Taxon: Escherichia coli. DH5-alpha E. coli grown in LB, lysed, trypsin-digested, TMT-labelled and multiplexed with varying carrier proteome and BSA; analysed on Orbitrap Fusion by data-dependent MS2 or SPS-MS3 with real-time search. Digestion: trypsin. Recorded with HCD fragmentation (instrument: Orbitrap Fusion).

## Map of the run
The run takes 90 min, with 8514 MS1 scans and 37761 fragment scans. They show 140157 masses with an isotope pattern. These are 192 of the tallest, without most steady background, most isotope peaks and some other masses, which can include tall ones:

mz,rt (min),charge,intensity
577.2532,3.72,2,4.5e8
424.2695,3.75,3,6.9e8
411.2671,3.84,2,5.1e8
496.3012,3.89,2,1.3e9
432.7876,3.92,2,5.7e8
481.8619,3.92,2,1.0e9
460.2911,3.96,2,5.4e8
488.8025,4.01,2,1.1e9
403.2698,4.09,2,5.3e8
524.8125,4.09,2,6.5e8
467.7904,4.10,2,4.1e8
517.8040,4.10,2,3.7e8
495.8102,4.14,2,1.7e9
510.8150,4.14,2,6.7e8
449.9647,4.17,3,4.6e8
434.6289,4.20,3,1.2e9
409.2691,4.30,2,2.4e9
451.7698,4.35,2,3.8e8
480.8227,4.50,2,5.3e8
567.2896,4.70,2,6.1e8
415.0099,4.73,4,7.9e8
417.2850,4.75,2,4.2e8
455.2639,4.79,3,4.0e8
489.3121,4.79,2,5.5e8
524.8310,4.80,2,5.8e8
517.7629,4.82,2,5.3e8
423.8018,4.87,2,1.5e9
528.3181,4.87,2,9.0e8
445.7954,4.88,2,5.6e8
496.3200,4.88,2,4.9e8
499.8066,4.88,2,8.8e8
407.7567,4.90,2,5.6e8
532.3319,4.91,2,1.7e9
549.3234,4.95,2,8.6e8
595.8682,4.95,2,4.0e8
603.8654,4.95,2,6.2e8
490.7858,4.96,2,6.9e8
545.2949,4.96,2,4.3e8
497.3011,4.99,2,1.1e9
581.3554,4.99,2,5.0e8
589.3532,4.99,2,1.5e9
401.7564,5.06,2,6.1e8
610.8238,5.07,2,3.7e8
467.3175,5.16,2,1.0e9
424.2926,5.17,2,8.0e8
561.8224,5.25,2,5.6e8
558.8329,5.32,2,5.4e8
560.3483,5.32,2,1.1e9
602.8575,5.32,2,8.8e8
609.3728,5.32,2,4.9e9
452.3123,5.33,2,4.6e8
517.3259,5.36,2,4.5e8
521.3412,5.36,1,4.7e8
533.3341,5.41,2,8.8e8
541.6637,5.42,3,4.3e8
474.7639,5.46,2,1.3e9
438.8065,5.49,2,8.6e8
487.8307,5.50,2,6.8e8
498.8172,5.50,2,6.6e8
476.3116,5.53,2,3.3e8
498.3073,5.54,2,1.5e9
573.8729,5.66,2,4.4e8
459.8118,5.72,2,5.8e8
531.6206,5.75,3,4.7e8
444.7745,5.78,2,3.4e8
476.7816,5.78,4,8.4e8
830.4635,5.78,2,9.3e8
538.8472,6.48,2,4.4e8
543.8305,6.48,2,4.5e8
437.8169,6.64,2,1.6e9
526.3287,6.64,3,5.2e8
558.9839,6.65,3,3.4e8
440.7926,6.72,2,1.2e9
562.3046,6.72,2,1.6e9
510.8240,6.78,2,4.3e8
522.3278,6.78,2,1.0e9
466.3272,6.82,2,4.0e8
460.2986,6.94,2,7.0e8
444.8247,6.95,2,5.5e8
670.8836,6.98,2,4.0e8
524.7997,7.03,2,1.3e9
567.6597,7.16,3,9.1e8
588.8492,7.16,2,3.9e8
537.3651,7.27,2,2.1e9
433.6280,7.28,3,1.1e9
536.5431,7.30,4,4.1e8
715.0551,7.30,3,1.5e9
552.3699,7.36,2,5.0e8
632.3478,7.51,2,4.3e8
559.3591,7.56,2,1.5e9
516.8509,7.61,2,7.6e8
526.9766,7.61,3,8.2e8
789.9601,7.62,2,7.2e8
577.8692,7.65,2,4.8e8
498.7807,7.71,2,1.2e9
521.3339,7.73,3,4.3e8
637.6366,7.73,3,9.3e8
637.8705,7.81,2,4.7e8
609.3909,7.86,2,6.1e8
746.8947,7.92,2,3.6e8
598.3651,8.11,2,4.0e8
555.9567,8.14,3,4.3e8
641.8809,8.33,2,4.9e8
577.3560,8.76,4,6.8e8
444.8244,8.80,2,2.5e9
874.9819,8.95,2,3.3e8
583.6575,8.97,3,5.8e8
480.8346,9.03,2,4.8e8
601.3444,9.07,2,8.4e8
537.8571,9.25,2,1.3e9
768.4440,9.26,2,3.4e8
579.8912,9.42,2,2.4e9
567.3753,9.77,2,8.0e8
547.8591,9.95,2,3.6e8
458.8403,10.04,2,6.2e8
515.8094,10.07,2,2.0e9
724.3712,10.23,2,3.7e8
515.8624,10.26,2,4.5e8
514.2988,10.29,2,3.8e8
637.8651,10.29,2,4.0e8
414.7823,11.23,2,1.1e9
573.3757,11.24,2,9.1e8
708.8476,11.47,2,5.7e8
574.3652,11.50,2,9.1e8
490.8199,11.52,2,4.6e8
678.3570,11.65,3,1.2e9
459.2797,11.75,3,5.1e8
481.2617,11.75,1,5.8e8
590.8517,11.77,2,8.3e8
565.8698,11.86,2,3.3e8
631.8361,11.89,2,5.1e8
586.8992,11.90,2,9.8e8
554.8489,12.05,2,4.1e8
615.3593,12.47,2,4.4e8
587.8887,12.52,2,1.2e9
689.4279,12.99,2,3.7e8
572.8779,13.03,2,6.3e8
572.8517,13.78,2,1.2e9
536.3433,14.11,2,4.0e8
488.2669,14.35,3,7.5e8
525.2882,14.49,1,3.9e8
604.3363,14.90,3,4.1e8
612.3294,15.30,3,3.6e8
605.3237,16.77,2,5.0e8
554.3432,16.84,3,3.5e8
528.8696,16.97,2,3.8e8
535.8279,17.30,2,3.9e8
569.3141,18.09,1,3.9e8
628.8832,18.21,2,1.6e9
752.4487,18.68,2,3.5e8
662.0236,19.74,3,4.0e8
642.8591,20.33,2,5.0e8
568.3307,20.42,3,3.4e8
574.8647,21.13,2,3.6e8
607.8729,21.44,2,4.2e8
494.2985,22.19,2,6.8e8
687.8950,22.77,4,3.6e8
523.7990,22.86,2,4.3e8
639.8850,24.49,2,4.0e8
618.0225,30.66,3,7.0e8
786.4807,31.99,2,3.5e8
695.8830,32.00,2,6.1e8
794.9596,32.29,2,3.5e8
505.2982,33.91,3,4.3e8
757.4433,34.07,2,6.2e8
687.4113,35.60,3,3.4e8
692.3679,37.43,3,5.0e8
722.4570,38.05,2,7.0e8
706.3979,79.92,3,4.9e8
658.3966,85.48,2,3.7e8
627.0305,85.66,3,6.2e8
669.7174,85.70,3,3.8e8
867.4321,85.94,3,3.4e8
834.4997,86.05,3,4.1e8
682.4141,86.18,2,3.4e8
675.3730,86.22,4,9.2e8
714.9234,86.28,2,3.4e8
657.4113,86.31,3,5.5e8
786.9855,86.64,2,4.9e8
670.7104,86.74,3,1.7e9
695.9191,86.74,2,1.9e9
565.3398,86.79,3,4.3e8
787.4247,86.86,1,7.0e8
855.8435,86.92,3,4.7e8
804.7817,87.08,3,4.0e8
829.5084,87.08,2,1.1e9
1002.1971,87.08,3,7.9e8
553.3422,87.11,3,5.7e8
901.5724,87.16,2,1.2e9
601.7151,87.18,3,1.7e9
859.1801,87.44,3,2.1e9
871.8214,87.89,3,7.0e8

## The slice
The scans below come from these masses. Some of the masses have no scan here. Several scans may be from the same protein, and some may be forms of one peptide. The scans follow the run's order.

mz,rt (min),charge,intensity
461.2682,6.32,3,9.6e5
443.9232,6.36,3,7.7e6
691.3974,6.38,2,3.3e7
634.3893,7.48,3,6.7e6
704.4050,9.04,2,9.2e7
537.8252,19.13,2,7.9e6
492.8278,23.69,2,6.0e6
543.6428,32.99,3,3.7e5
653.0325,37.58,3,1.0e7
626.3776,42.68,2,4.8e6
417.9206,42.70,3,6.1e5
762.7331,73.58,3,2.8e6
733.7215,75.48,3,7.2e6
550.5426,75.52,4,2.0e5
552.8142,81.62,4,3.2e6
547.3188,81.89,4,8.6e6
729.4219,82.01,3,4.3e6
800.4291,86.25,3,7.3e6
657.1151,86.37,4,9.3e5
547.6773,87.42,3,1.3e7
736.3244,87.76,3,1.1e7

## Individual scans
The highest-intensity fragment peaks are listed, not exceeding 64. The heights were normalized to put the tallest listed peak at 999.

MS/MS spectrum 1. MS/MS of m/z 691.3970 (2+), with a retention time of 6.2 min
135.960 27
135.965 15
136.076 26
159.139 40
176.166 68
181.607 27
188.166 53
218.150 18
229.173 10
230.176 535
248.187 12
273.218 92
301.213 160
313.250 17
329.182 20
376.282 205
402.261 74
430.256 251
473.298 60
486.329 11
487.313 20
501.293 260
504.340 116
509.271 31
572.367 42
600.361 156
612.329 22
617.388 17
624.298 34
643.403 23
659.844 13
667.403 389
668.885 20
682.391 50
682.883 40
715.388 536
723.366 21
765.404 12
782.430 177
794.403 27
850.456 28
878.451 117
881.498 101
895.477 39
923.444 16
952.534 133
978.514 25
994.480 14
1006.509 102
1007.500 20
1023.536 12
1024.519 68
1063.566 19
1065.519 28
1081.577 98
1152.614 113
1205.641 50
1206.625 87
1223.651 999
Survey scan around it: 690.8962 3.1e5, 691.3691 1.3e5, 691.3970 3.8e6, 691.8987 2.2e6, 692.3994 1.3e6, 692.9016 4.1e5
Top hit: (tmt)-AEAVDYQK(tmt)
Confidence: very high, 99%
Protein: Adenylosuccinate synthetase (purA, P0A7D6)
Annotated peaks:
135.960 27 ?
135.965 15 ?
136.076 26 immonium Y
159.139 40 ?
176.166 68 ?
181.607 27 ?
188.166 53 ?
218.150 18 ?
229.173 10 ?
230.176 535 ?
248.187 12 ?
273.218 92 a1
301.213 160 b1
313.250 17 ?
329.182 20 ?
376.282 205 y1
402.261 74 a2
430.256 251 b2
473.298 60 a3
486.329 11 y2-H2O
487.313 20 y2-NH3
501.293 260 b3
504.340 116 y2
509.271 31 ?
572.367 42 a4
600.361 156 b4
612.329 22 ?
617.388 17 ?
624.298 34 ?
643.403 23 ?
659.844 13 ?
667.403 389 y3
668.885 20 ?
682.391 50 precursor-H2O++
682.883 40 precursor-NH3++
715.388 536 b5
723.366 21 ?
765.404 12 y4-NH3
782.430 177 y4
794.403 27 ?
850.456 28 a6
878.451 117 b6
881.498 101 y5
895.477 39 ?
923.444 16 ?
952.534 133 y6
978.514 25 a7
994.480 14 ?
1006.509 102 b7
1007.500 20 ?
1023.536 12 ?
1024.519 68 ?
1063.566 19 y7-H2O
1065.519 28 ?
1081.577 98 y7
1152.614 113 ?
1205.641 50 ?
1206.625 87 ?
1223.651 999 ?

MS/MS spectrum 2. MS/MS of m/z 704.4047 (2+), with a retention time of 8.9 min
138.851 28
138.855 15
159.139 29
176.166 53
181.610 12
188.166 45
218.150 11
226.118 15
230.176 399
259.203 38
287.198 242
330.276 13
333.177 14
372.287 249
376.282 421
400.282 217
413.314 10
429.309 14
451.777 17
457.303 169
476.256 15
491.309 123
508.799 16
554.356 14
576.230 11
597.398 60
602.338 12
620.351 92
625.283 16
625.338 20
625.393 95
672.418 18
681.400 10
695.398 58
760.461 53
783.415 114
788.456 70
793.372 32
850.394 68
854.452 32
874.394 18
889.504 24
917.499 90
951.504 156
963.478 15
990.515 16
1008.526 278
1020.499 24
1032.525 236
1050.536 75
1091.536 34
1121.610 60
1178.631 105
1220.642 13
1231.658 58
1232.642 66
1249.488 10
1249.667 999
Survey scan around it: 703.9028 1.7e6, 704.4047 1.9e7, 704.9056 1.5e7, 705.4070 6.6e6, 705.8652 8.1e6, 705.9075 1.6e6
Top hit: (tmt)-GIGPAYEDK(tmt)
Confidence: very high, 99%
Protein: Adenylosuccinate synthetase (purA, P0A7D6)
Annotated peaks:
138.851 28 ?
138.855 15 ?
159.139 29 ?
176.166 53 ?
181.610 12 ?
188.166 45 ?
218.150 11 ?
226.118 15 internal GPA
230.176 399 ?
259.203 38 a1
287.198 242 b1
330.276 13 ?
333.177 14 ?
372.287 249 a2
376.282 421 y1
400.282 217 b2
413.314 10 ?
429.309 14 a3
451.777 17 ?
457.303 169 b3
476.256 15 y6++
491.309 123 y2
508.799 16 ?
554.356 14 b4
576.230 11 ?
597.398 60 a5
602.338 12 y3-H2O
620.351 92 y3
625.283 16 ?
625.338 20 ?
625.393 95 b5
672.418 18 ?
681.400 10 ?
695.398 58 precursor-H2O++
760.461 53 a6
783.415 114 y4
788.456 70 b6
793.372 32 ?
850.394 68 ?
854.452 32 y5
874.394 18 ?
889.504 24 a7
917.499 90 b7
951.504 156 y6
963.478 15 ?
990.515 16 y7-H2O
1008.526 278 y7
1020.499 24 ?
1032.525 236 b8
1050.536 75 ?
1091.536 34 ?
1121.610 60 y8
1178.631 105 ?
1220.642 13 ?
1231.658 58 ?
1232.642 66 ?
1249.488 10 ?
1249.667 999 ?

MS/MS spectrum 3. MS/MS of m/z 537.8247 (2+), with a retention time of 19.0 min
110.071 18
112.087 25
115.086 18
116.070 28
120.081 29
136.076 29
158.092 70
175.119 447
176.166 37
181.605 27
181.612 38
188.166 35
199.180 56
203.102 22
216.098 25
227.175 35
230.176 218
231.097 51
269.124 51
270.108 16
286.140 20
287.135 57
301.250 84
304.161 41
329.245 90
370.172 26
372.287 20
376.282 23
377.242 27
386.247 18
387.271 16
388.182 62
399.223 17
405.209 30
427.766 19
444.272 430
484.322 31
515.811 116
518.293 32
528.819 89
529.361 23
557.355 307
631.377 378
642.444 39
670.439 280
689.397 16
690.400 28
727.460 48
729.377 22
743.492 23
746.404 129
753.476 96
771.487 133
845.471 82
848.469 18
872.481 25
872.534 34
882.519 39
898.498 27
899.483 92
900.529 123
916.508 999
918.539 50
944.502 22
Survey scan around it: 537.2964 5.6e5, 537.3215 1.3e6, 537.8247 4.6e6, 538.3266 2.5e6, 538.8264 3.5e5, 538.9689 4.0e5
Top hit: (tmt)-VDLLTER
Confidence: very high, 99%
Protein: Adenylosuccinate synthetase (purA, P0A7D6)
Annotated peaks:
110.071 18 ?
112.087 25 immonium R-NH3
115.086 18 ?
116.070 28 ?
120.081 29 ?
136.076 29 ?
158.092 70 y1-NH3
175.119 447 y1
176.166 37 ?
181.605 27 ?
181.612 38 ?
188.166 35 ?
199.180 56 internal LL-CO
203.102 22 internal TE-CO
216.098 25 ?
227.175 35 internal LL
230.176 218 ?
231.097 51 internal TE
269.124 51 ?
270.108 16 ?
286.140 20 ?
287.135 57 y2-NH3
301.250 84 ?
304.161 41 y2
329.245 90 b1
370.172 26 ?
372.287 20 ?
376.282 23 ?
377.242 27 ?
386.247 18 ?
387.271 16 ?
388.182 62 y3-NH3
399.223 17 ?
405.209 30 y3
427.766 19 ?
444.272 430 b2
484.322 31 ?
515.811 116 ?
518.293 32 y4
528.819 89 precursor-H2O++
529.361 23 a3
557.355 307 b3
631.377 378 y5
642.444 39 a4
670.439 280 b4
689.397 16 ?
690.400 28 ?
727.460 48 ?
729.377 22 y6-NH3
743.492 23 a5
746.404 129 y6
753.476 96 b5-H2O
771.487 133 b5
845.471 82 ?
848.469 18 ?
872.481 25 ?
872.534 34 a6
882.519 39 b6-H2O
898.498 27 ?
899.483 92 ?
900.529 123 b6
916.508 999 ?
918.539 50 ?
944.502 22 ?

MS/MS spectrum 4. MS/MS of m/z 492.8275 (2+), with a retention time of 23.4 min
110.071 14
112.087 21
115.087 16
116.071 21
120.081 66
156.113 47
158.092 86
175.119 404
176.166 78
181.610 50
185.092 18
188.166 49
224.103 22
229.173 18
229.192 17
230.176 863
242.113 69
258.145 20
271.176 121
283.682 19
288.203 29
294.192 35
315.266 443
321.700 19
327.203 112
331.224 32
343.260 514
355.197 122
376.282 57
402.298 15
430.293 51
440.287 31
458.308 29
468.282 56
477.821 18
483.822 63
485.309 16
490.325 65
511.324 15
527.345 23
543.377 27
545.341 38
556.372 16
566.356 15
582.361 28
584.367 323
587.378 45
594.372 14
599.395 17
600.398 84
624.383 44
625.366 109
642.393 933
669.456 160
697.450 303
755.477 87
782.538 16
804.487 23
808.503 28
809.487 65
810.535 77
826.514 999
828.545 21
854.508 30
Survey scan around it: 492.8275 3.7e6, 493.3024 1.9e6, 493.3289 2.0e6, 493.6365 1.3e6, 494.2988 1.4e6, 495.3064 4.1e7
Top hit: (tmt)-IPSGILR
Confidence: very high, 99%
Protein: Adenylosuccinate synthetase (purA, P0A7D6)
Annotated peaks:
110.071 14 ?
112.087 21 immonium R-NH3
115.087 16 ?
116.071 21 ?
120.081 66 ?
156.113 47 ?
158.092 86 y1-NH3
175.119 404 y1
176.166 78 ?
181.610 50 ?
185.092 18 internal PS
188.166 49 ?
224.103 22 internal PSG-H2O
229.173 18 ?
229.192 17 ?
230.176 863 ?
242.113 69 internal PSG
258.145 20 internal SGI
271.176 121 y2-NH3
283.682 19 ?
288.203 29 y2
294.192 35 ?
315.266 443 ?
321.700 19 y6++
327.203 112 ?
331.224 32 ?
343.260 514 ?
355.197 122 internal PSGI
376.282 57 ?
402.298 15 ?
430.293 51 ?
440.287 31 ?
458.308 29 y4
468.282 56 internal PSGIL
477.821 18 ?
483.822 63 precursor-H2O++
485.309 16 ?
490.325 65 ?
511.324 15 ?
527.345 23 ?
543.377 27 ?
545.341 38 y5
556.372 16 ?
566.356 15 ?
582.361 28 ?
584.367 323 b4
587.378 45 ?
594.372 14 ?
599.395 17 ?
600.398 84 ?
624.383 44 y6-H2O
625.366 109 y6-NH3
642.393 933 y6
669.456 160 ?
697.450 303 b5
755.477 87 ?
782.538 16 a6
804.487 23 ?
808.503 28 ?
809.487 65 ?
810.535 77 b6
826.514 999 ?
828.545 21 ?
854.508 30 ?

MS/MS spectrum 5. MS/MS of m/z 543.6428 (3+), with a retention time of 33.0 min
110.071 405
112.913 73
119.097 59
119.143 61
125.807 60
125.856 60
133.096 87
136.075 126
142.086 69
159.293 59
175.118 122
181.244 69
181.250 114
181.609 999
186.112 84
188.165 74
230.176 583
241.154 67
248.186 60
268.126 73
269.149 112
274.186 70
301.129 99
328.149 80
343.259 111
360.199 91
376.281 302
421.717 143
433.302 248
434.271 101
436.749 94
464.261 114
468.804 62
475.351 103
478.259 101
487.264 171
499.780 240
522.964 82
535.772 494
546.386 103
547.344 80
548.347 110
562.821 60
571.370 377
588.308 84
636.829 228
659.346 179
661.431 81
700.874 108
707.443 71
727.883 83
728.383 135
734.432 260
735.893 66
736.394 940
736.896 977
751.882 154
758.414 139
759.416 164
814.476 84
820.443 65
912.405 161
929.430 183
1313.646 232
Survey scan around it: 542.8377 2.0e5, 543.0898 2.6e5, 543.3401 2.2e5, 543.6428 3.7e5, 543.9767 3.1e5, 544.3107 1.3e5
Top hit: (tmt)-ILDYHVALDNAR
Confidence: very high, 99%
Protein: Adenylosuccinate synthetase (purA, P0A7D6)
Annotated peaks:
110.071 405 immonium H
112.913 73 ?
119.097 59 ?
119.143 61 ?
125.807 60 ?
125.856 60 ?
133.096 87 ?
136.075 126 immonium Y
142.086 69 ?
159.293 59 ?
175.118 122 y1
181.244 69 ?
181.250 114 ?
181.609 999 ?
186.112 84 ?
188.165 74 ?
230.176 583 ?
241.154 67 ?
248.186 60 ?
268.126 73 ?
269.149 112 ?
274.186 70 ?
301.129 99 ?
328.149 80 ?
343.259 111 b1
360.199 91 y3
376.281 302 ?
421.717 143 ?
433.302 248 ?
434.271 101 ?
436.749 94 ?
464.261 114 ?
468.804 62 ?
475.351 103 ?
478.259 101 ?
487.264 171 ?
499.780 240 ?
522.964 82 ?
535.772 494 ?
546.386 103 ?
547.344 80 ?
548.347 110 ?
562.821 60 ?
571.370 377 b3
588.308 84 y5
636.829 228 ?
659.346 179 y6
661.431 81 ?
700.874 108 ?
707.443 71 ?
727.883 83 b11++
728.383 135 b11++ isotope
734.432 260 b4
735.893 66 ?
736.394 940 ?
736.896 977 ?
751.882 154 ?
758.414 139 y7
759.416 164 ?
814.476 84 ?
820.443 65 ?
912.405 161 ?
929.430 183 ?
1313.646 232 ?

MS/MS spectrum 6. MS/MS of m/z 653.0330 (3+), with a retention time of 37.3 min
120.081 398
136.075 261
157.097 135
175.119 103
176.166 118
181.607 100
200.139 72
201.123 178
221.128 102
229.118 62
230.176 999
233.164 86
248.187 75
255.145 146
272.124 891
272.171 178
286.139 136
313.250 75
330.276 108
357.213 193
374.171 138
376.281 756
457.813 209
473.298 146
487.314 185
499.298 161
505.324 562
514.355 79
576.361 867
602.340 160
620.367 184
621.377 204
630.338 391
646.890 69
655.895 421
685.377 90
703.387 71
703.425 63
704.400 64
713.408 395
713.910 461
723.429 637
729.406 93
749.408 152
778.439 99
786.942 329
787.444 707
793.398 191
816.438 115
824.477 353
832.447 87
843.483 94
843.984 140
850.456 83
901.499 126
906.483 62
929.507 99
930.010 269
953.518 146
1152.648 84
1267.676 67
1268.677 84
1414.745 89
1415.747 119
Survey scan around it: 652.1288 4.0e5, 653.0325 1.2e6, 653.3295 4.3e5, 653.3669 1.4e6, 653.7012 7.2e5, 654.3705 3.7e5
Top hit: VGDLFDK(tmt)ETFAEK(tmt)
Confidence: very high, 99%
Protein: Adenylosuccinate synthetase (purA, P0A7D6)
Annotated peaks:
120.081 398 immonium F
136.075 261 ?
157.097 135 b2
175.119 103 ?
176.166 118 ?
181.607 100 ?
200.139 72 ?
201.123 178 internal DL-CO
221.128 102 ?
229.118 62 internal DL
230.176 999 ?
233.164 86 ?
248.187 75 ?
255.145 146 ?
272.124 891 b3
272.171 178 ?
286.139 136 internal GDL
313.250 75 ?
330.276 108 ?
357.213 193 ?
374.171 138 ?
376.281 756 y1
457.813 209 ?
473.298 146 internal DK(tmt)
487.314 185 y2-H2O
499.298 161 ?
505.324 562 y2
514.355 79 ?
576.361 867 y3
602.340 160 internal DK(tmt)E
620.367 184 internal FDK(tmt)
621.377 204 ?
630.338 391 ?
646.890 69 y7-H2O++
655.895 421 y7++
685.377 90 ?
703.387 71 internal DK(tmt)ET
703.425 63 ?
704.400 64 y8-H2O++
713.408 395 y8++
713.910 461 y8++ isotope
723.429 637 y4
729.406 93 ?
749.408 152 internal FDK(tmt)E
778.439 99 y9-NH3++
786.942 329 y9++
787.444 707 ?
793.398 191 ?
816.438 115 ?
824.477 353 y5
832.447 87 ?
843.483 94 y10++
843.984 140 y10++ isotope
850.456 83 ?
901.499 126 ?
906.483 62 ?
929.507 99 y12++
930.010 269 ?
953.518 146 y6
1152.648 84 ?
1267.676 67 ?
1268.677 84 ?
1414.745 89 ?
1415.747 119 ?

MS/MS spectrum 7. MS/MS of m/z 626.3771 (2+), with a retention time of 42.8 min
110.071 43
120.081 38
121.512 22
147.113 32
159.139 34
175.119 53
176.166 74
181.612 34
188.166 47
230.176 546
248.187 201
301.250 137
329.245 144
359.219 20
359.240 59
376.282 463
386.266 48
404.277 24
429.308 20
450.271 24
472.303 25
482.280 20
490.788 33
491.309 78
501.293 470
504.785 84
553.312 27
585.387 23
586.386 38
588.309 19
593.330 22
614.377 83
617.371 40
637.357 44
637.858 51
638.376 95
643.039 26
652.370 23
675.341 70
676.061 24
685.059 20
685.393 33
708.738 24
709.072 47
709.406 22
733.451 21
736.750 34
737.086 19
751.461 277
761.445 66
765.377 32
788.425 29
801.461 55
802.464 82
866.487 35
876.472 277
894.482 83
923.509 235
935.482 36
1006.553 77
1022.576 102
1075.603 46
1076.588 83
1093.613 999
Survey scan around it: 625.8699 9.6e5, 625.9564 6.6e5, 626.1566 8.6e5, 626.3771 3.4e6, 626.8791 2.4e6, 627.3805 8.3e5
Top hit: (tmt)-VGDLFDK(tmt)
Confidence: very high, 98%
Protein: Adenylosuccinate synthetase (purA, P0A7D6)
Annotated peaks:
110.071 43 ?
120.081 38 immonium F
121.512 22 ?
147.113 32 ?
159.139 34 ?
175.119 53 ?
176.166 74 ?
181.612 34 ?
188.166 47 ?
230.176 546 ?
248.187 201 ?
301.250 137 a1
329.245 144 b1
359.219 20 ?
359.240 59 ?
376.282 463 y1
386.266 48 b2
404.277 24 ?
429.308 20 ?
450.271 24 ?
472.303 25 ?
482.280 20 ?
490.788 33 ?
491.309 78 y2
501.293 470 b3
504.785 84 ?
553.312 27 ?
585.387 23 ?
586.386 38 a4
588.309 19 ?
593.330 22 ?
614.377 83 b4
617.371 40 precursor-H2O++
637.357 44 ?
637.858 51 ?
638.376 95 y3
643.039 26 ?
652.370 23 ?
675.341 70 ?
676.061 24 ?
685.059 20 ?
685.393 33 ?
708.738 24 ?
709.072 47 ?
709.406 22 ?
733.451 21 y4-H2O
736.750 34 ?
737.086 19 ?
751.461 277 y4
761.445 66 b5
765.377 32 ?
788.425 29 ?
801.461 55 ?
802.464 82 ?
866.487 35 y5
876.472 277 b6
894.482 83 ?
923.509 235 y6
935.482 36 ?
1006.553 77 ?
1022.576 102 ?
1075.603 46 ?
1076.588 83 ?
1093.613 999 ?

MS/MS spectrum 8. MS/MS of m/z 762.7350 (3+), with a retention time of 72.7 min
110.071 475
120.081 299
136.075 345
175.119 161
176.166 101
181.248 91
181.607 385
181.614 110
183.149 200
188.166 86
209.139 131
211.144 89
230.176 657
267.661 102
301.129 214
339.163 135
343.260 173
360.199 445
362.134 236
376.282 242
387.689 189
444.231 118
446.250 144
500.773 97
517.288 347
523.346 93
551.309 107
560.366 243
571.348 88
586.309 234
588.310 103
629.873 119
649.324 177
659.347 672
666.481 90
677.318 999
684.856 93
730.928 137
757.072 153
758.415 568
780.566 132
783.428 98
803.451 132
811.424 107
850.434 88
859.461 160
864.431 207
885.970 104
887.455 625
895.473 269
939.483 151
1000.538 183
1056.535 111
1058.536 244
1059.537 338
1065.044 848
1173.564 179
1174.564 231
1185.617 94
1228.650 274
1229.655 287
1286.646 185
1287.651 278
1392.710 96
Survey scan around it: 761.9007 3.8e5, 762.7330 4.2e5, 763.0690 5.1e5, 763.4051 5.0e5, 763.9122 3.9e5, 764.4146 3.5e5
Compared with scan 5, the neutral mass is about 657.28 Da heavier. Shared peaks include scan 5's y1, y3, y5, y6 and y7. Shifted by that mass, divided by the ion's charge: that scan's b1 to 1000.538 (b7 here), b3 to 1228.650 (b9 here), b11++ to 1056.535 (b17++ here).
Top hit: (tmt)-SEAC(cam)PLILDYHVALDNAR
Confidence: very high, 99%
Protein: Adenylosuccinate synthetase (purA, P0A7D6)
Annotated peaks:
110.071 475 immonium H
120.081 299 ?
136.075 345 immonium Y
175.119 161 y1
176.166 101 ?
181.248 91 ?
181.607 385 ?
181.614 110 ?
183.149 200 internal PL-CO
188.166 86 ?
209.139 131 ?
211.144 89 internal PL
230.176 657 ?
267.661 102 ?
301.129 214 internal YH
339.163 135 ?
343.260 173 ?
360.199 445 y3
362.134 236 ?
376.282 242 ?
387.689 189 ?
444.231 118 ?
446.250 144 b2
500.773 97 ?
517.288 347 b3
523.346 93 ?
551.309 107 ?
560.366 243 ?
571.348 88 ?
586.309 234 ?
588.310 103 y5
629.873 119 ?
649.324 177 ?
659.347 672 y6
666.481 90 ?
677.318 999 b4
684.856 93 ?
730.928 137 ?
757.072 153 ?
758.415 568 y7
780.566 132 ?
783.428 98 ?
803.451 132 ?
811.424 107 ?
850.434 88 ?
859.461 160 ?
864.431 207 ?
885.970 104 ?
887.455 625 b6
895.473 269 y8
939.483 151 ?
1000.538 183 b7
1056.535 111 b17++
1058.536 244 y9
1059.537 338 ?
1065.044 848 ?
1173.564 179 y10
1174.564 231 y10 isotope
1185.617 94 ?
1228.650 274 b9
1229.655 287 b9 isotope
1286.646 185 y11
1287.651 278 y11 isotope
1392.710 96 ?

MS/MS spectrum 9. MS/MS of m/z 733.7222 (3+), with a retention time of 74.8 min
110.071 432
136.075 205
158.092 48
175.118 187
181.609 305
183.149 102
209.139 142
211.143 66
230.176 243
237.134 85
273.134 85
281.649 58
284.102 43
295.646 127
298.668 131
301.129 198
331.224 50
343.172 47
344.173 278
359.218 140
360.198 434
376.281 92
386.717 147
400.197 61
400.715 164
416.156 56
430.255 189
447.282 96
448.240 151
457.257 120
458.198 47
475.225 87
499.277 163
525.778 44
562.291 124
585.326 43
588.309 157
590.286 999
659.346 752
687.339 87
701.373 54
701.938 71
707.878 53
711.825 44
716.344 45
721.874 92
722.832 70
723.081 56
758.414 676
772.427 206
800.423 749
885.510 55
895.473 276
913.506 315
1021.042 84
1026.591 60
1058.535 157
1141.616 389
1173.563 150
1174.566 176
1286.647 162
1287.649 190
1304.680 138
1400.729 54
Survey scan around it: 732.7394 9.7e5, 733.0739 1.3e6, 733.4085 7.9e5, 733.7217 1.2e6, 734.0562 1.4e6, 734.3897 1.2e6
Relative to scan 8, the neutral mass is about 87.04 Da lighter. Recurring here: that scan's y3, y5, y6, y7, y8, y9, y10 and y11. Moved by the same mass: that scan's b4 to 590.286 (b3 here), b6 to 800.423 (b5 here), b7 to 913.506 (b6 here), b9 to 1141.616 (b8 here).
Top hit: (tmt)-EAC(cam)PLILDYHVALDNAR
Confidence: very high, 99%
Protein: Adenylosuccinate synthetase (purA, P0A7D6)
Annotated peaks:
110.071 432 immonium H
136.075 205 immonium Y
158.092 48 y1-NH3
175.118 187 y1
181.609 305 ?
183.149 102 internal PL-CO
209.139 142 internal HV-CO
211.143 66 internal PL
230.176 243 ?
237.134 85 internal HV
273.134 85 internal YH-CO
281.649 58 ?
284.102 43 ?
295.646 127 ?
298.668 131 ?
301.129 198 internal YH
331.224 50 ?
343.172 47 y3-NH3
344.173 278 ?
359.218 140 ?
360.198 434 y3
376.281 92 ?
386.717 147 ?
400.197 61 internal YHV
400.715 164 ?
416.156 56 internal DYH
430.255 189 ?
447.282 96 ?
448.240 151 y8++
457.257 120 ?
458.198 47 y4-NH3
475.225 87 y4
499.277 163 ?
525.778 44 ?
562.291 124 a3
585.326 43 ?
588.309 157 y5
590.286 999 b3
659.346 752 y6
687.339 87 b4
701.373 54 ?
701.938 71 ?
707.878 53 ?
711.825 44 ?
716.344 45 ?
721.874 92 ?
722.832 70 ?
723.081 56 ?
758.414 676 y7
772.427 206 ?
800.423 749 b5
885.510 55 a6
895.473 276 y8
913.506 315 b6
1021.042 84 ?
1026.591 60 b7
1058.535 157 y9
1141.616 389 b8
1173.563 150 y10
1174.566 176 y10 isotope
1286.647 162 y11
1287.649 190 y11 isotope
1304.680 138 b9
1400.729 54 ?

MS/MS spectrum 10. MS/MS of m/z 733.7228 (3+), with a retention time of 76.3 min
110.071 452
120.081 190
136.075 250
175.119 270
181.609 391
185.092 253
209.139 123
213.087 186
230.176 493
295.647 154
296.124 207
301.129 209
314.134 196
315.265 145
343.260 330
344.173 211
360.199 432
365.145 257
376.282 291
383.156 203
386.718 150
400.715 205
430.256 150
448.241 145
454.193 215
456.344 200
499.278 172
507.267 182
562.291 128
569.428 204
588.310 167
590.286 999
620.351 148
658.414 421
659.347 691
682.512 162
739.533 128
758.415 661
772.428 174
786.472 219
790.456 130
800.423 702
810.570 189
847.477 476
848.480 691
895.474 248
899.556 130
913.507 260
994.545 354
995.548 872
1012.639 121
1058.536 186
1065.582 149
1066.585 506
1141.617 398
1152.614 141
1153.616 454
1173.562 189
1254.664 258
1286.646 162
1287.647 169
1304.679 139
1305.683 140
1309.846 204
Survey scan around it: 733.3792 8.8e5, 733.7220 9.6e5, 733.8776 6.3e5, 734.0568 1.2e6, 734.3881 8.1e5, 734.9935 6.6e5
Same precursor as scan 9, but 2 min later. Shared peaks include scan 9's y5, y6, y7, y8, y8++, y9, y10 and y11.
Top hit: (tmt)-EAC(cam)PLILDYHVALDNAR
Confidence: very high, 99%
Protein: Adenylosuccinate synthetase (purA, P0A7D6)
Annotated peaks:
110.071 452 immonium H
120.081 190 ?
136.075 250 immonium Y
175.119 270 y1
181.609 391 ?
185.092 253 ?
209.139 123 ?
213.087 186 ?
230.176 493 ?
295.647 154 ?
296.124 207 ?
301.129 209 ?
314.134 196 ?
315.265 145 ?
343.260 330 ?
344.173 211 ?
360.199 432 y3
365.145 257 ?
376.282 291 ?
383.156 203 ?
386.718 150 ?
400.715 205 ?
430.256 150 ?
448.241 145 y8++
454.193 215 ?
456.344 200 ?
499.278 172 ?
507.267 182 ?
562.291 128 ?
569.428 204 ?
588.310 167 y5
590.286 999 b3
620.351 148 ?
658.414 421 ?
659.347 691 y6
682.512 162 ?
739.533 128 ?
758.415 661 y7
772.428 174 ?
786.472 219 ?
790.456 130 ?
800.423 702 b5
810.570 189 ?
847.477 476 ?
848.480 691 ?
895.474 248 y8
899.556 130 ?
913.507 260 b6
994.545 354 ?
995.548 872 ?
1012.639 121 ?
1058.536 186 y9
1065.582 149 ?
1066.585 506 ?
1141.617 398 b8
1152.614 141 ?
1153.616 454 ?
1173.562 189 y10
1254.664 258 ?
1286.646 162 y11
1287.647 169 y11 isotope
1304.679 139 b9
1305.683 140 b9 isotope
1309.846 204 ?

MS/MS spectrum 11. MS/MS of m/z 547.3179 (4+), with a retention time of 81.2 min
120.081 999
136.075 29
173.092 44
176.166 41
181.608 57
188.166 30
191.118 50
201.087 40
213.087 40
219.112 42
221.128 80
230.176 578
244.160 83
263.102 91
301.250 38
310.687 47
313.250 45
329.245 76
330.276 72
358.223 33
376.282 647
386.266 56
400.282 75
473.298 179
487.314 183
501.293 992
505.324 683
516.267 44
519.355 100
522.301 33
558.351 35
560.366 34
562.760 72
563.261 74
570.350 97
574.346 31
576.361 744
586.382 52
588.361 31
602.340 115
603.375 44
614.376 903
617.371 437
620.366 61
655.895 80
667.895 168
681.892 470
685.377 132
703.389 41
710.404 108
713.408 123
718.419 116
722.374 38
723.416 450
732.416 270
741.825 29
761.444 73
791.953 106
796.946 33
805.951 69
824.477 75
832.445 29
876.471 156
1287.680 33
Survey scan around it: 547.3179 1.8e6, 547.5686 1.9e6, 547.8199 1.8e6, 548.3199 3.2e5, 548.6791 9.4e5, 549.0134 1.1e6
Compared with scan 6, this peptide measures about 229.17 Da heavier. Shared peaks include that scan's y1, y2, y3, y5, y7++ and y8++. Moved by the same mass: that scan's b2 to 386.266, b3 to 501.293.
Top hit: (tmt)-VGDLFDK(tmt)ETFAEK(tmt)
Confidence: very high, 99%
Protein: Adenylosuccinate synthetase (purA, P0A7D6)
Annotated peaks:
120.081 999 immonium F
136.075 29 ?
173.092 44 internal AE-CO
176.166 41 ?
181.608 57 ?
188.166 30 ?
191.118 50 internal FA-CO
201.087 40 internal AE
213.087 40 ?
219.112 42 internal FA
221.128 80 ?
230.176 578 ?
244.160 83 y2-H2O++
263.102 91 internal FD
301.250 38 a1
310.687 47 ?
313.250 45 ?
329.245 76 b1
330.276 72 ?
358.223 33 ?
376.282 647 y1
386.266 56 b2
400.282 75 ?
473.298 179 a3
487.314 183 y2-H2O
501.293 992 b3
505.324 683 y2
516.267 44 ?
519.355 100 ?
522.301 33 ?
558.351 35 y3-H2O
560.366 34 ?
562.760 72 ?
563.261 74 ?
570.350 97 internal K(tmt)ET-H2O
574.346 31 ?
576.361 744 y3
586.382 52 a4
588.361 31 internal K(tmt)ET
602.340 115 internal DK(tmt)E
603.375 44 ?
614.376 903 b4
617.371 437 b7++
620.366 61 internal FDK(tmt)
655.895 80 y7++
667.895 168 ?
681.892 470 b8++
685.377 132 ?
703.389 41 internal DK(tmt)ET
710.404 108 ?
713.408 123 y8++
718.419 116 ?
722.374 38 ?
723.416 450 ?
732.416 270 b9++
741.825 29 ?
761.444 73 b5
791.953 106 ?
796.946 33 b10-H2O++
805.951 69 b10++
824.477 75 y5
832.445 29 ?
876.471 156 b6
1287.680 33 ?

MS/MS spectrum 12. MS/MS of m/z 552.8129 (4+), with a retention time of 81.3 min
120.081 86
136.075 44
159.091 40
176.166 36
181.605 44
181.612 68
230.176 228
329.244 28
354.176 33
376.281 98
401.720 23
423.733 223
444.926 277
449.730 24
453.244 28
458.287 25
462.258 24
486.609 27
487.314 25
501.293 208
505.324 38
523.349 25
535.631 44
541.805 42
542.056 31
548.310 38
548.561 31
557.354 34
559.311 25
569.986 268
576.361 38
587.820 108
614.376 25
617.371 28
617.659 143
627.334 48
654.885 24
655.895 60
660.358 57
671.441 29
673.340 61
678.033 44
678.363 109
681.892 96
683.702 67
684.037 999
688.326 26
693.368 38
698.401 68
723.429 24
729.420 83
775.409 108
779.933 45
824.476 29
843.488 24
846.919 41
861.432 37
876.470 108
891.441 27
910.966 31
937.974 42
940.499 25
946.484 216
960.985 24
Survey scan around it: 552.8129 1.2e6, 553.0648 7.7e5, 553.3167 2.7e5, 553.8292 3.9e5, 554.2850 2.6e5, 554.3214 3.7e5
Compared with scan 11, the neutral mass is about 21.98 Da heavier. Recurring here: scan 11's b3, b4, b6, b7++, y1, y2, y3 and y5.
Top hit: (tmt)-VGDLFDK(tmt)ETFAEK(tmt), carrying a sodium ion in place of a proton (+21.982 Da) at an undetermined site
Confidence: high, 90%
Protein: Adenylosuccinate synthetase (purA, P0A7D6)
Annotated peaks:
120.081 86 immonium F
136.075 44 ?
159.091 40 ?
176.166 36 ?
181.605 44 ?
181.612 68 ?
230.176 228 ?
329.244 28 b1
354.176 33 ?
376.281 98 y1
401.720 23 ?
423.733 223 ?
444.926 277 y7+++
449.730 24 ?
453.244 28 ?
458.287 25 ?
462.258 24 ?
486.609 27 ?
487.314 25 y2-H2O
501.293 208 b3
505.324 38 y2
523.349 25 ?
535.631 44 ?
541.805 42 ?
542.056 31 ?
548.310 38 precursor-H2O++++
548.561 31 precursor-NH3++++
557.354 34 ?
559.311 25 ?
569.986 268 y10+++
576.361 38 y3
587.820 108 ?
614.376 25 b4
617.371 28 b7++
617.659 143 ?
627.334 48 y12+++
654.885 24 ?
655.895 60 ?
660.358 57 ?
671.441 29 ?
673.340 61 ?
678.033 44 ?
678.363 109 ?
681.892 96 ?
683.702 67 ?
684.037 999 ?
688.326 26 ?
693.368 38 ?
698.401 68 ?
723.429 24 y4
729.420 83 ?
775.409 108 ?
779.933 45 ?
824.476 29 y5
843.488 24 ?
846.919 41 ?
861.432 37 ?
876.470 108 b6
891.441 27 ?
910.966 31 ?
937.974 42 ?
940.499 25 y12++
946.484 216 ?
960.985 24 ?

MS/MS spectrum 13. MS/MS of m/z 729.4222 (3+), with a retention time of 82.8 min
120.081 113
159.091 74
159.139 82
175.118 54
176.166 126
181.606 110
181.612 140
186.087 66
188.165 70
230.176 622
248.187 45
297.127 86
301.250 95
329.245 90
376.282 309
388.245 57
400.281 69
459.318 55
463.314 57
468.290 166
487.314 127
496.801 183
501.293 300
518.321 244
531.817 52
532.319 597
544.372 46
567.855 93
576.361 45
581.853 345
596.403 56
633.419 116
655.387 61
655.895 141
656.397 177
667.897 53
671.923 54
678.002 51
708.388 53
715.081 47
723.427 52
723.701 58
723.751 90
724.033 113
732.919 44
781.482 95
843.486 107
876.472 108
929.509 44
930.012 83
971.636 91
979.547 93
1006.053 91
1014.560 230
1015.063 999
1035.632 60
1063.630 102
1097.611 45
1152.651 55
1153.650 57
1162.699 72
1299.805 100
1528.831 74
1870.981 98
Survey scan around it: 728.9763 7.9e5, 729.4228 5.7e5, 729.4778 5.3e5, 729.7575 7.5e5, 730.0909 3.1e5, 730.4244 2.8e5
The same neutral mass as scan 11, in a different charge state, but 2 min later. The peaks in common include that scan's b1, b3, b6, y1, y3 and y7++.
Top hit: (tmt)-VGDLFDK(tmt)ETFAEK(tmt)
Confidence: very high, 99%
Protein: Adenylosuccinate synthetase (purA, P0A7D6)
Annotated peaks:
120.081 113 immonium F
159.091 74 ?
159.139 82 ?
175.118 54 ?
176.166 126 ?
181.606 110 ?
181.612 140 ?
186.087 66 ?
188.165 70 ?
230.176 622 ?
248.187 45 ?
297.127 86 ?
301.250 95 a1
329.245 90 b1
376.282 309 y1
388.245 57 ?
400.281 69 ?
459.318 55 ?
463.314 57 ?
468.290 166 ?
487.314 127 y2-H2O
496.801 183 ?
501.293 300 b3
518.321 244 ?
531.817 52 ?
532.319 597 ?
544.372 46 ?
567.855 93 ?
576.361 45 y3
581.853 345 ?
596.403 56 ?
633.419 116 ?
655.387 61 ?
655.895 141 y7++
656.397 177 y7++ isotope
667.897 53 ?
671.923 54 ?
678.002 51 ?
708.388 53 ?
715.081 47 ?
723.427 52 y4
723.701 58 ?
723.751 90 precursor-NH3+++
724.033 113 ?
732.919 44 ?
781.482 95 ?
843.486 107 y10++
876.472 108 b6
929.509 44 y12++
930.012 83 y12++ isotope
971.636 91 ?
979.547 93 ?
1006.053 91 ?
1014.560 230 ?
1015.063 999 ?
1035.632 60 ?
1063.630 102 ?
1097.611 45 ?
1152.651 55 ?
1153.650 57 ?
1162.699 72 ?
1299.805 100 ?
1528.831 74 ?
1870.981 98 ?

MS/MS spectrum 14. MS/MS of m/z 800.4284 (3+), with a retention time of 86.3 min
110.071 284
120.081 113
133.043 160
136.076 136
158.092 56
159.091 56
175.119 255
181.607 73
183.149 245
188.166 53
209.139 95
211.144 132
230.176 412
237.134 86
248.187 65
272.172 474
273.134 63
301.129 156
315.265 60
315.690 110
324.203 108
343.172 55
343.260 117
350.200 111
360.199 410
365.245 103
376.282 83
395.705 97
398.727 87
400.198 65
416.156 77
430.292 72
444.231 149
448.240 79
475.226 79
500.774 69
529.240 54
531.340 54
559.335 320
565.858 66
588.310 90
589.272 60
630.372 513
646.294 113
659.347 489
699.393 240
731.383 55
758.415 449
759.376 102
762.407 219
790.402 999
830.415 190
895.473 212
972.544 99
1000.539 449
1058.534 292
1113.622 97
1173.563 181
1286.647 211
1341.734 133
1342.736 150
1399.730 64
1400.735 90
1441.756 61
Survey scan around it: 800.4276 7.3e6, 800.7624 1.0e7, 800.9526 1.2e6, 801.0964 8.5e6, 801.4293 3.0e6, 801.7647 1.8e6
Compared with scan 8, the neutral mass is about 113.08 Da heavier. Recurring here: that scan's y3, y5, y6, y7, y8, y9, y10 and y11. Shifted by that mass: scan 8's b3 to 630.372 (b4 here), b4 to 790.402 (b5 here), b6 to 1000.539 (b7 here), b7 to 1113.622 (b8 here), b9 to 1341.734 (b10 here).
Top hit: (tmt)-LSEAC(cam)PLILDYHVALDNAR
Confidence: very high, 99%
Protein: Adenylosuccinate synthetase (purA, P0A7D6)
Annotated peaks:
110.071 284 immonium H
120.081 113 ?
133.043 160 immonium C(cam)
136.076 136 immonium Y
158.092 56 y1-NH3
159.091 56 ?
175.119 255 y1
181.607 73 ?
183.149 245 internal PL-CO
188.166 53 ?
209.139 95 internal HV-CO
211.144 132 internal PL
230.176 412 ?
237.134 86 internal HV
248.187 65 ?
272.172 474 ?
273.134 63 internal YH-CO
301.129 156 internal YH
315.265 60 ?
315.690 110 ?
324.203 108 ?
343.172 55 y3-NH3
343.260 117 ?
350.200 111 ?
360.199 410 y3
365.245 103 ?
376.282 83 ?
395.705 97 ?
398.727 87 ?
400.198 65 internal YHV
416.156 77 internal DYH
430.292 72 ?
444.231 149 ?
448.240 79 y8++
475.226 79 y4
500.774 69 ?
529.240 54 internal LDYH
531.340 54 ?
559.335 320 ?
565.858 66 ?
588.310 90 y5
589.272 60 ?
630.372 513 b4
646.294 113 ?
659.347 489 y6
699.393 240 ?
731.383 55 ?
758.415 449 y7
759.376 102 ?
762.407 219 ?
790.402 999 b5
830.415 190 ?
895.473 212 y8
972.544 99 a7
1000.539 449 b7
1058.534 292 y9
1113.622 97 b8
1173.563 181 y10
1286.647 211 y11
1341.734 133 b10
1342.736 150 b10 isotope
1399.730 64 y12
1400.735 90 y12 isotope
1441.756 61 ?

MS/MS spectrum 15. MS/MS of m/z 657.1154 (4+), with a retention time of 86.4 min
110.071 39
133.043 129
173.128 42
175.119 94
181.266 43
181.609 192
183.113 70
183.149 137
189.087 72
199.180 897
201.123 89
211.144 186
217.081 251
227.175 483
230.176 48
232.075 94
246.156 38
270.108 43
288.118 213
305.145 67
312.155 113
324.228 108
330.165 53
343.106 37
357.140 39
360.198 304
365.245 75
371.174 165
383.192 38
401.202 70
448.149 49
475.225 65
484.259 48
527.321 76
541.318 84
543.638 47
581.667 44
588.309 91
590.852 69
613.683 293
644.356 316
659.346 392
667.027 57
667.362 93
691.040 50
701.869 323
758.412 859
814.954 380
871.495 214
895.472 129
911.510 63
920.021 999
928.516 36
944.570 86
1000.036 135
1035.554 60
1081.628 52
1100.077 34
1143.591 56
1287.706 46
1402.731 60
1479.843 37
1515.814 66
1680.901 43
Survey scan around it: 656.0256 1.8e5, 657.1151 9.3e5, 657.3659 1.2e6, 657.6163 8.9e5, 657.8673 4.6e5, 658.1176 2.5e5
Relative to scan 14, this peptide measures about 226.17 Da heavier. Recurring here: scan 14's y1, y3, y4, y5, y6, y7 and y8.
Top hit: (tmt)-LLLSEAC(cam)PLILDYHVALDNAR
Confidence: high, 90%
Protein: Adenylosuccinate synthetase (purA, P0A7D6)
Annotated peaks:
110.071 39 immonium H
133.043 129 immonium C(cam)
173.128 42 ?
175.119 94 y1
181.266 43 ?
181.609 192 ?
183.113 70 ?
183.149 137 ?
189.087 72 ?
199.180 897 ?
201.123 89 ?
211.144 186 ?
217.081 251 ?
227.175 483 ?
230.176 48 ?
232.075 94 ?
246.156 38 y2
270.108 43 internal SEA-H2O
288.118 213 internal SEA
305.145 67 ?
312.155 113 internal LSE-H2O
324.228 108 internal PLI
330.165 53 internal LSE
343.106 37 ?
357.140 39 ?
360.198 304 y3
365.245 75 ?
371.174 165 internal C(cam)PL
383.192 38 ?
401.202 70 internal LSEA
448.149 49 internal SEAC(cam)
475.225 65 y4
484.259 48 internal C(cam)PLI
527.321 76 ?
541.318 84 ?
543.638 47 ?
581.667 44 ?
588.309 91 y5
590.852 69 ?
613.683 293 ?
644.356 316 ?
659.346 392 y6
667.027 57 ?
667.362 93 ?
691.040 50 ?
701.869 323 ?
758.412 859 y7
814.954 380 ?
871.495 214 ?
895.472 129 y8
911.510 63 ?
920.021 999 ?
928.516 36 ?
944.570 86 ?
1000.036 135 ?
1035.554 60 ?
1081.628 52 ?
1100.077 34 ?
1143.591 56 ?
1287.706 46 ?
1402.731 60 ?
1479.843 37 ?
1515.814 66 ?
1680.901 43 ?

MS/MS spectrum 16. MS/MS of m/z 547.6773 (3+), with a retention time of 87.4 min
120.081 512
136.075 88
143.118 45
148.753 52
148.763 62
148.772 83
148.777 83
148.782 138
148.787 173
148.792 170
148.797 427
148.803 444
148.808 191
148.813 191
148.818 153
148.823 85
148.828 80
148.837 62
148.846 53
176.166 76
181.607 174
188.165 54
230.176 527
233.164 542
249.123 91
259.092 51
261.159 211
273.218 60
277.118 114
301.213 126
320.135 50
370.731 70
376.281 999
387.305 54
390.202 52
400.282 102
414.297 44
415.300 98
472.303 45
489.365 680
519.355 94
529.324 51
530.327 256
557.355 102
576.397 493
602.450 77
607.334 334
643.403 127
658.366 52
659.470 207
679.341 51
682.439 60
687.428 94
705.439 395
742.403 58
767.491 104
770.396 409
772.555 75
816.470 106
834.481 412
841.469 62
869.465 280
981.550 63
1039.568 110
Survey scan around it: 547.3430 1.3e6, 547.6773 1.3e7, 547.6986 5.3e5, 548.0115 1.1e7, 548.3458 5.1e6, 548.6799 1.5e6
Top hit: (tmt)-YVDYVLGILK(tmt)
Confidence: very high, 99%
Protein: Adenylosuccinate synthetase (purA, P0A7D6)
Annotated peaks:
120.081 512 ?
136.075 88 immonium Y
143.118 45 ?
148.753 52 ?
148.763 62 ?
148.772 83 ?
148.777 83 ?
148.782 138 ?
148.787 173 ?
148.792 170 ?
148.797 427 ?
148.803 444 ?
148.808 191 ?
148.813 191 ?
148.818 153 ?
148.823 85 ?
148.828 80 ?
148.837 62 ?
148.846 53 ?
176.166 76 ?
181.607 174 ?
188.165 54 ?
230.176 527 ?
233.164 542 ?
249.123 91 ?
259.092 51 ?
261.159 211 ?
273.218 60 ?
277.118 114 ?
301.213 126 ?
320.135 50 ?
370.731 70 ?
376.281 999 y1
387.305 54 ?
390.202 52 ?
400.282 102 ?
414.297 44 ?
415.300 98 ?
472.303 45 ?
489.365 680 y2
519.355 94 ?
529.324 51 ?
530.327 256 ?
557.355 102 ?
576.397 493 ?
602.450 77 y3
607.334 334 b3
643.403 127 ?
658.366 52 ?
659.470 207 y4
679.341 51 ?
682.439 60 ?
687.428 94 ?
705.439 395 ?
742.403 58 a4
767.491 104 ?
770.396 409 b4
772.555 75 y5
816.470 106 ?
834.481 412 ?
841.469 62 a5
869.465 280 b5
981.550 63 ?
1039.568 110 b7

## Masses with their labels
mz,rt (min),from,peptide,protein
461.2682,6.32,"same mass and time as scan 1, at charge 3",(tmt)-AEAVDYQK(tmt),purA
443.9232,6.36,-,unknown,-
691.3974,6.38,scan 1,(tmt)-AEAVDYQK(tmt),purA
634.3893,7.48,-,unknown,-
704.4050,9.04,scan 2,(tmt)-GIGPAYEDK(tmt),purA
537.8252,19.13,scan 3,(tmt)-VDLLTER,purA
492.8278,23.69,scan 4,(tmt)-IPSGILR,purA
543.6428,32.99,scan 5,(tmt)-ILDYHVALDNAR,purA
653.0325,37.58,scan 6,VGDLFDK(tmt)ETFAEK(tmt),purA
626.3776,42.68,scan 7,(tmt)-VGDLFDK(tmt),purA
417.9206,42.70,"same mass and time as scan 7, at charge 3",(tmt)-VGDLFDK(tmt),purA
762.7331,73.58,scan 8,(tmt)-SEAC(cam)PLILDYHVALDNAR,purA
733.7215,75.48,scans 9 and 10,(tmt)-EAC(cam)PLILDYHVALDNAR,purA
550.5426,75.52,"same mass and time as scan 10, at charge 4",(tmt)-EAC(cam)PLILDYHVALDNAR,purA
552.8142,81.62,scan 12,"(tmt)-VGDLFDK(tmt)ETFAEK(tmt) and a sodium ion in place of a proton (+21.982 Da), position not fixed by the fragments",purA
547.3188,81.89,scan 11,(tmt)-VGDLFDK(tmt)ETFAEK(tmt),purA
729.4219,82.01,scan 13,(tmt)-VGDLFDK(tmt)ETFAEK(tmt),purA
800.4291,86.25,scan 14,(tmt)-LSEAC(cam)PLILDYHVALDNAR,purA
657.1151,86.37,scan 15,(tmt)-LLLSEAC(cam)PLILDYHVALDNAR,purA
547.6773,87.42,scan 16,(tmt)-YVDYVLGILK(tmt),purA
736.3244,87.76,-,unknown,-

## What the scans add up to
- Scans 1, 2, 3, 4, 5, 6, 7, 8, 9, 10, 11, 12, 13, 14, 15 and 16: 12 peptides of Adenylosuccinate synthetase (purA, P0A7D6). These scans cover residues 21-27, 56-62, 98-118, 133-141, 149-161, 179-186 and 259-268 of its 432 residues.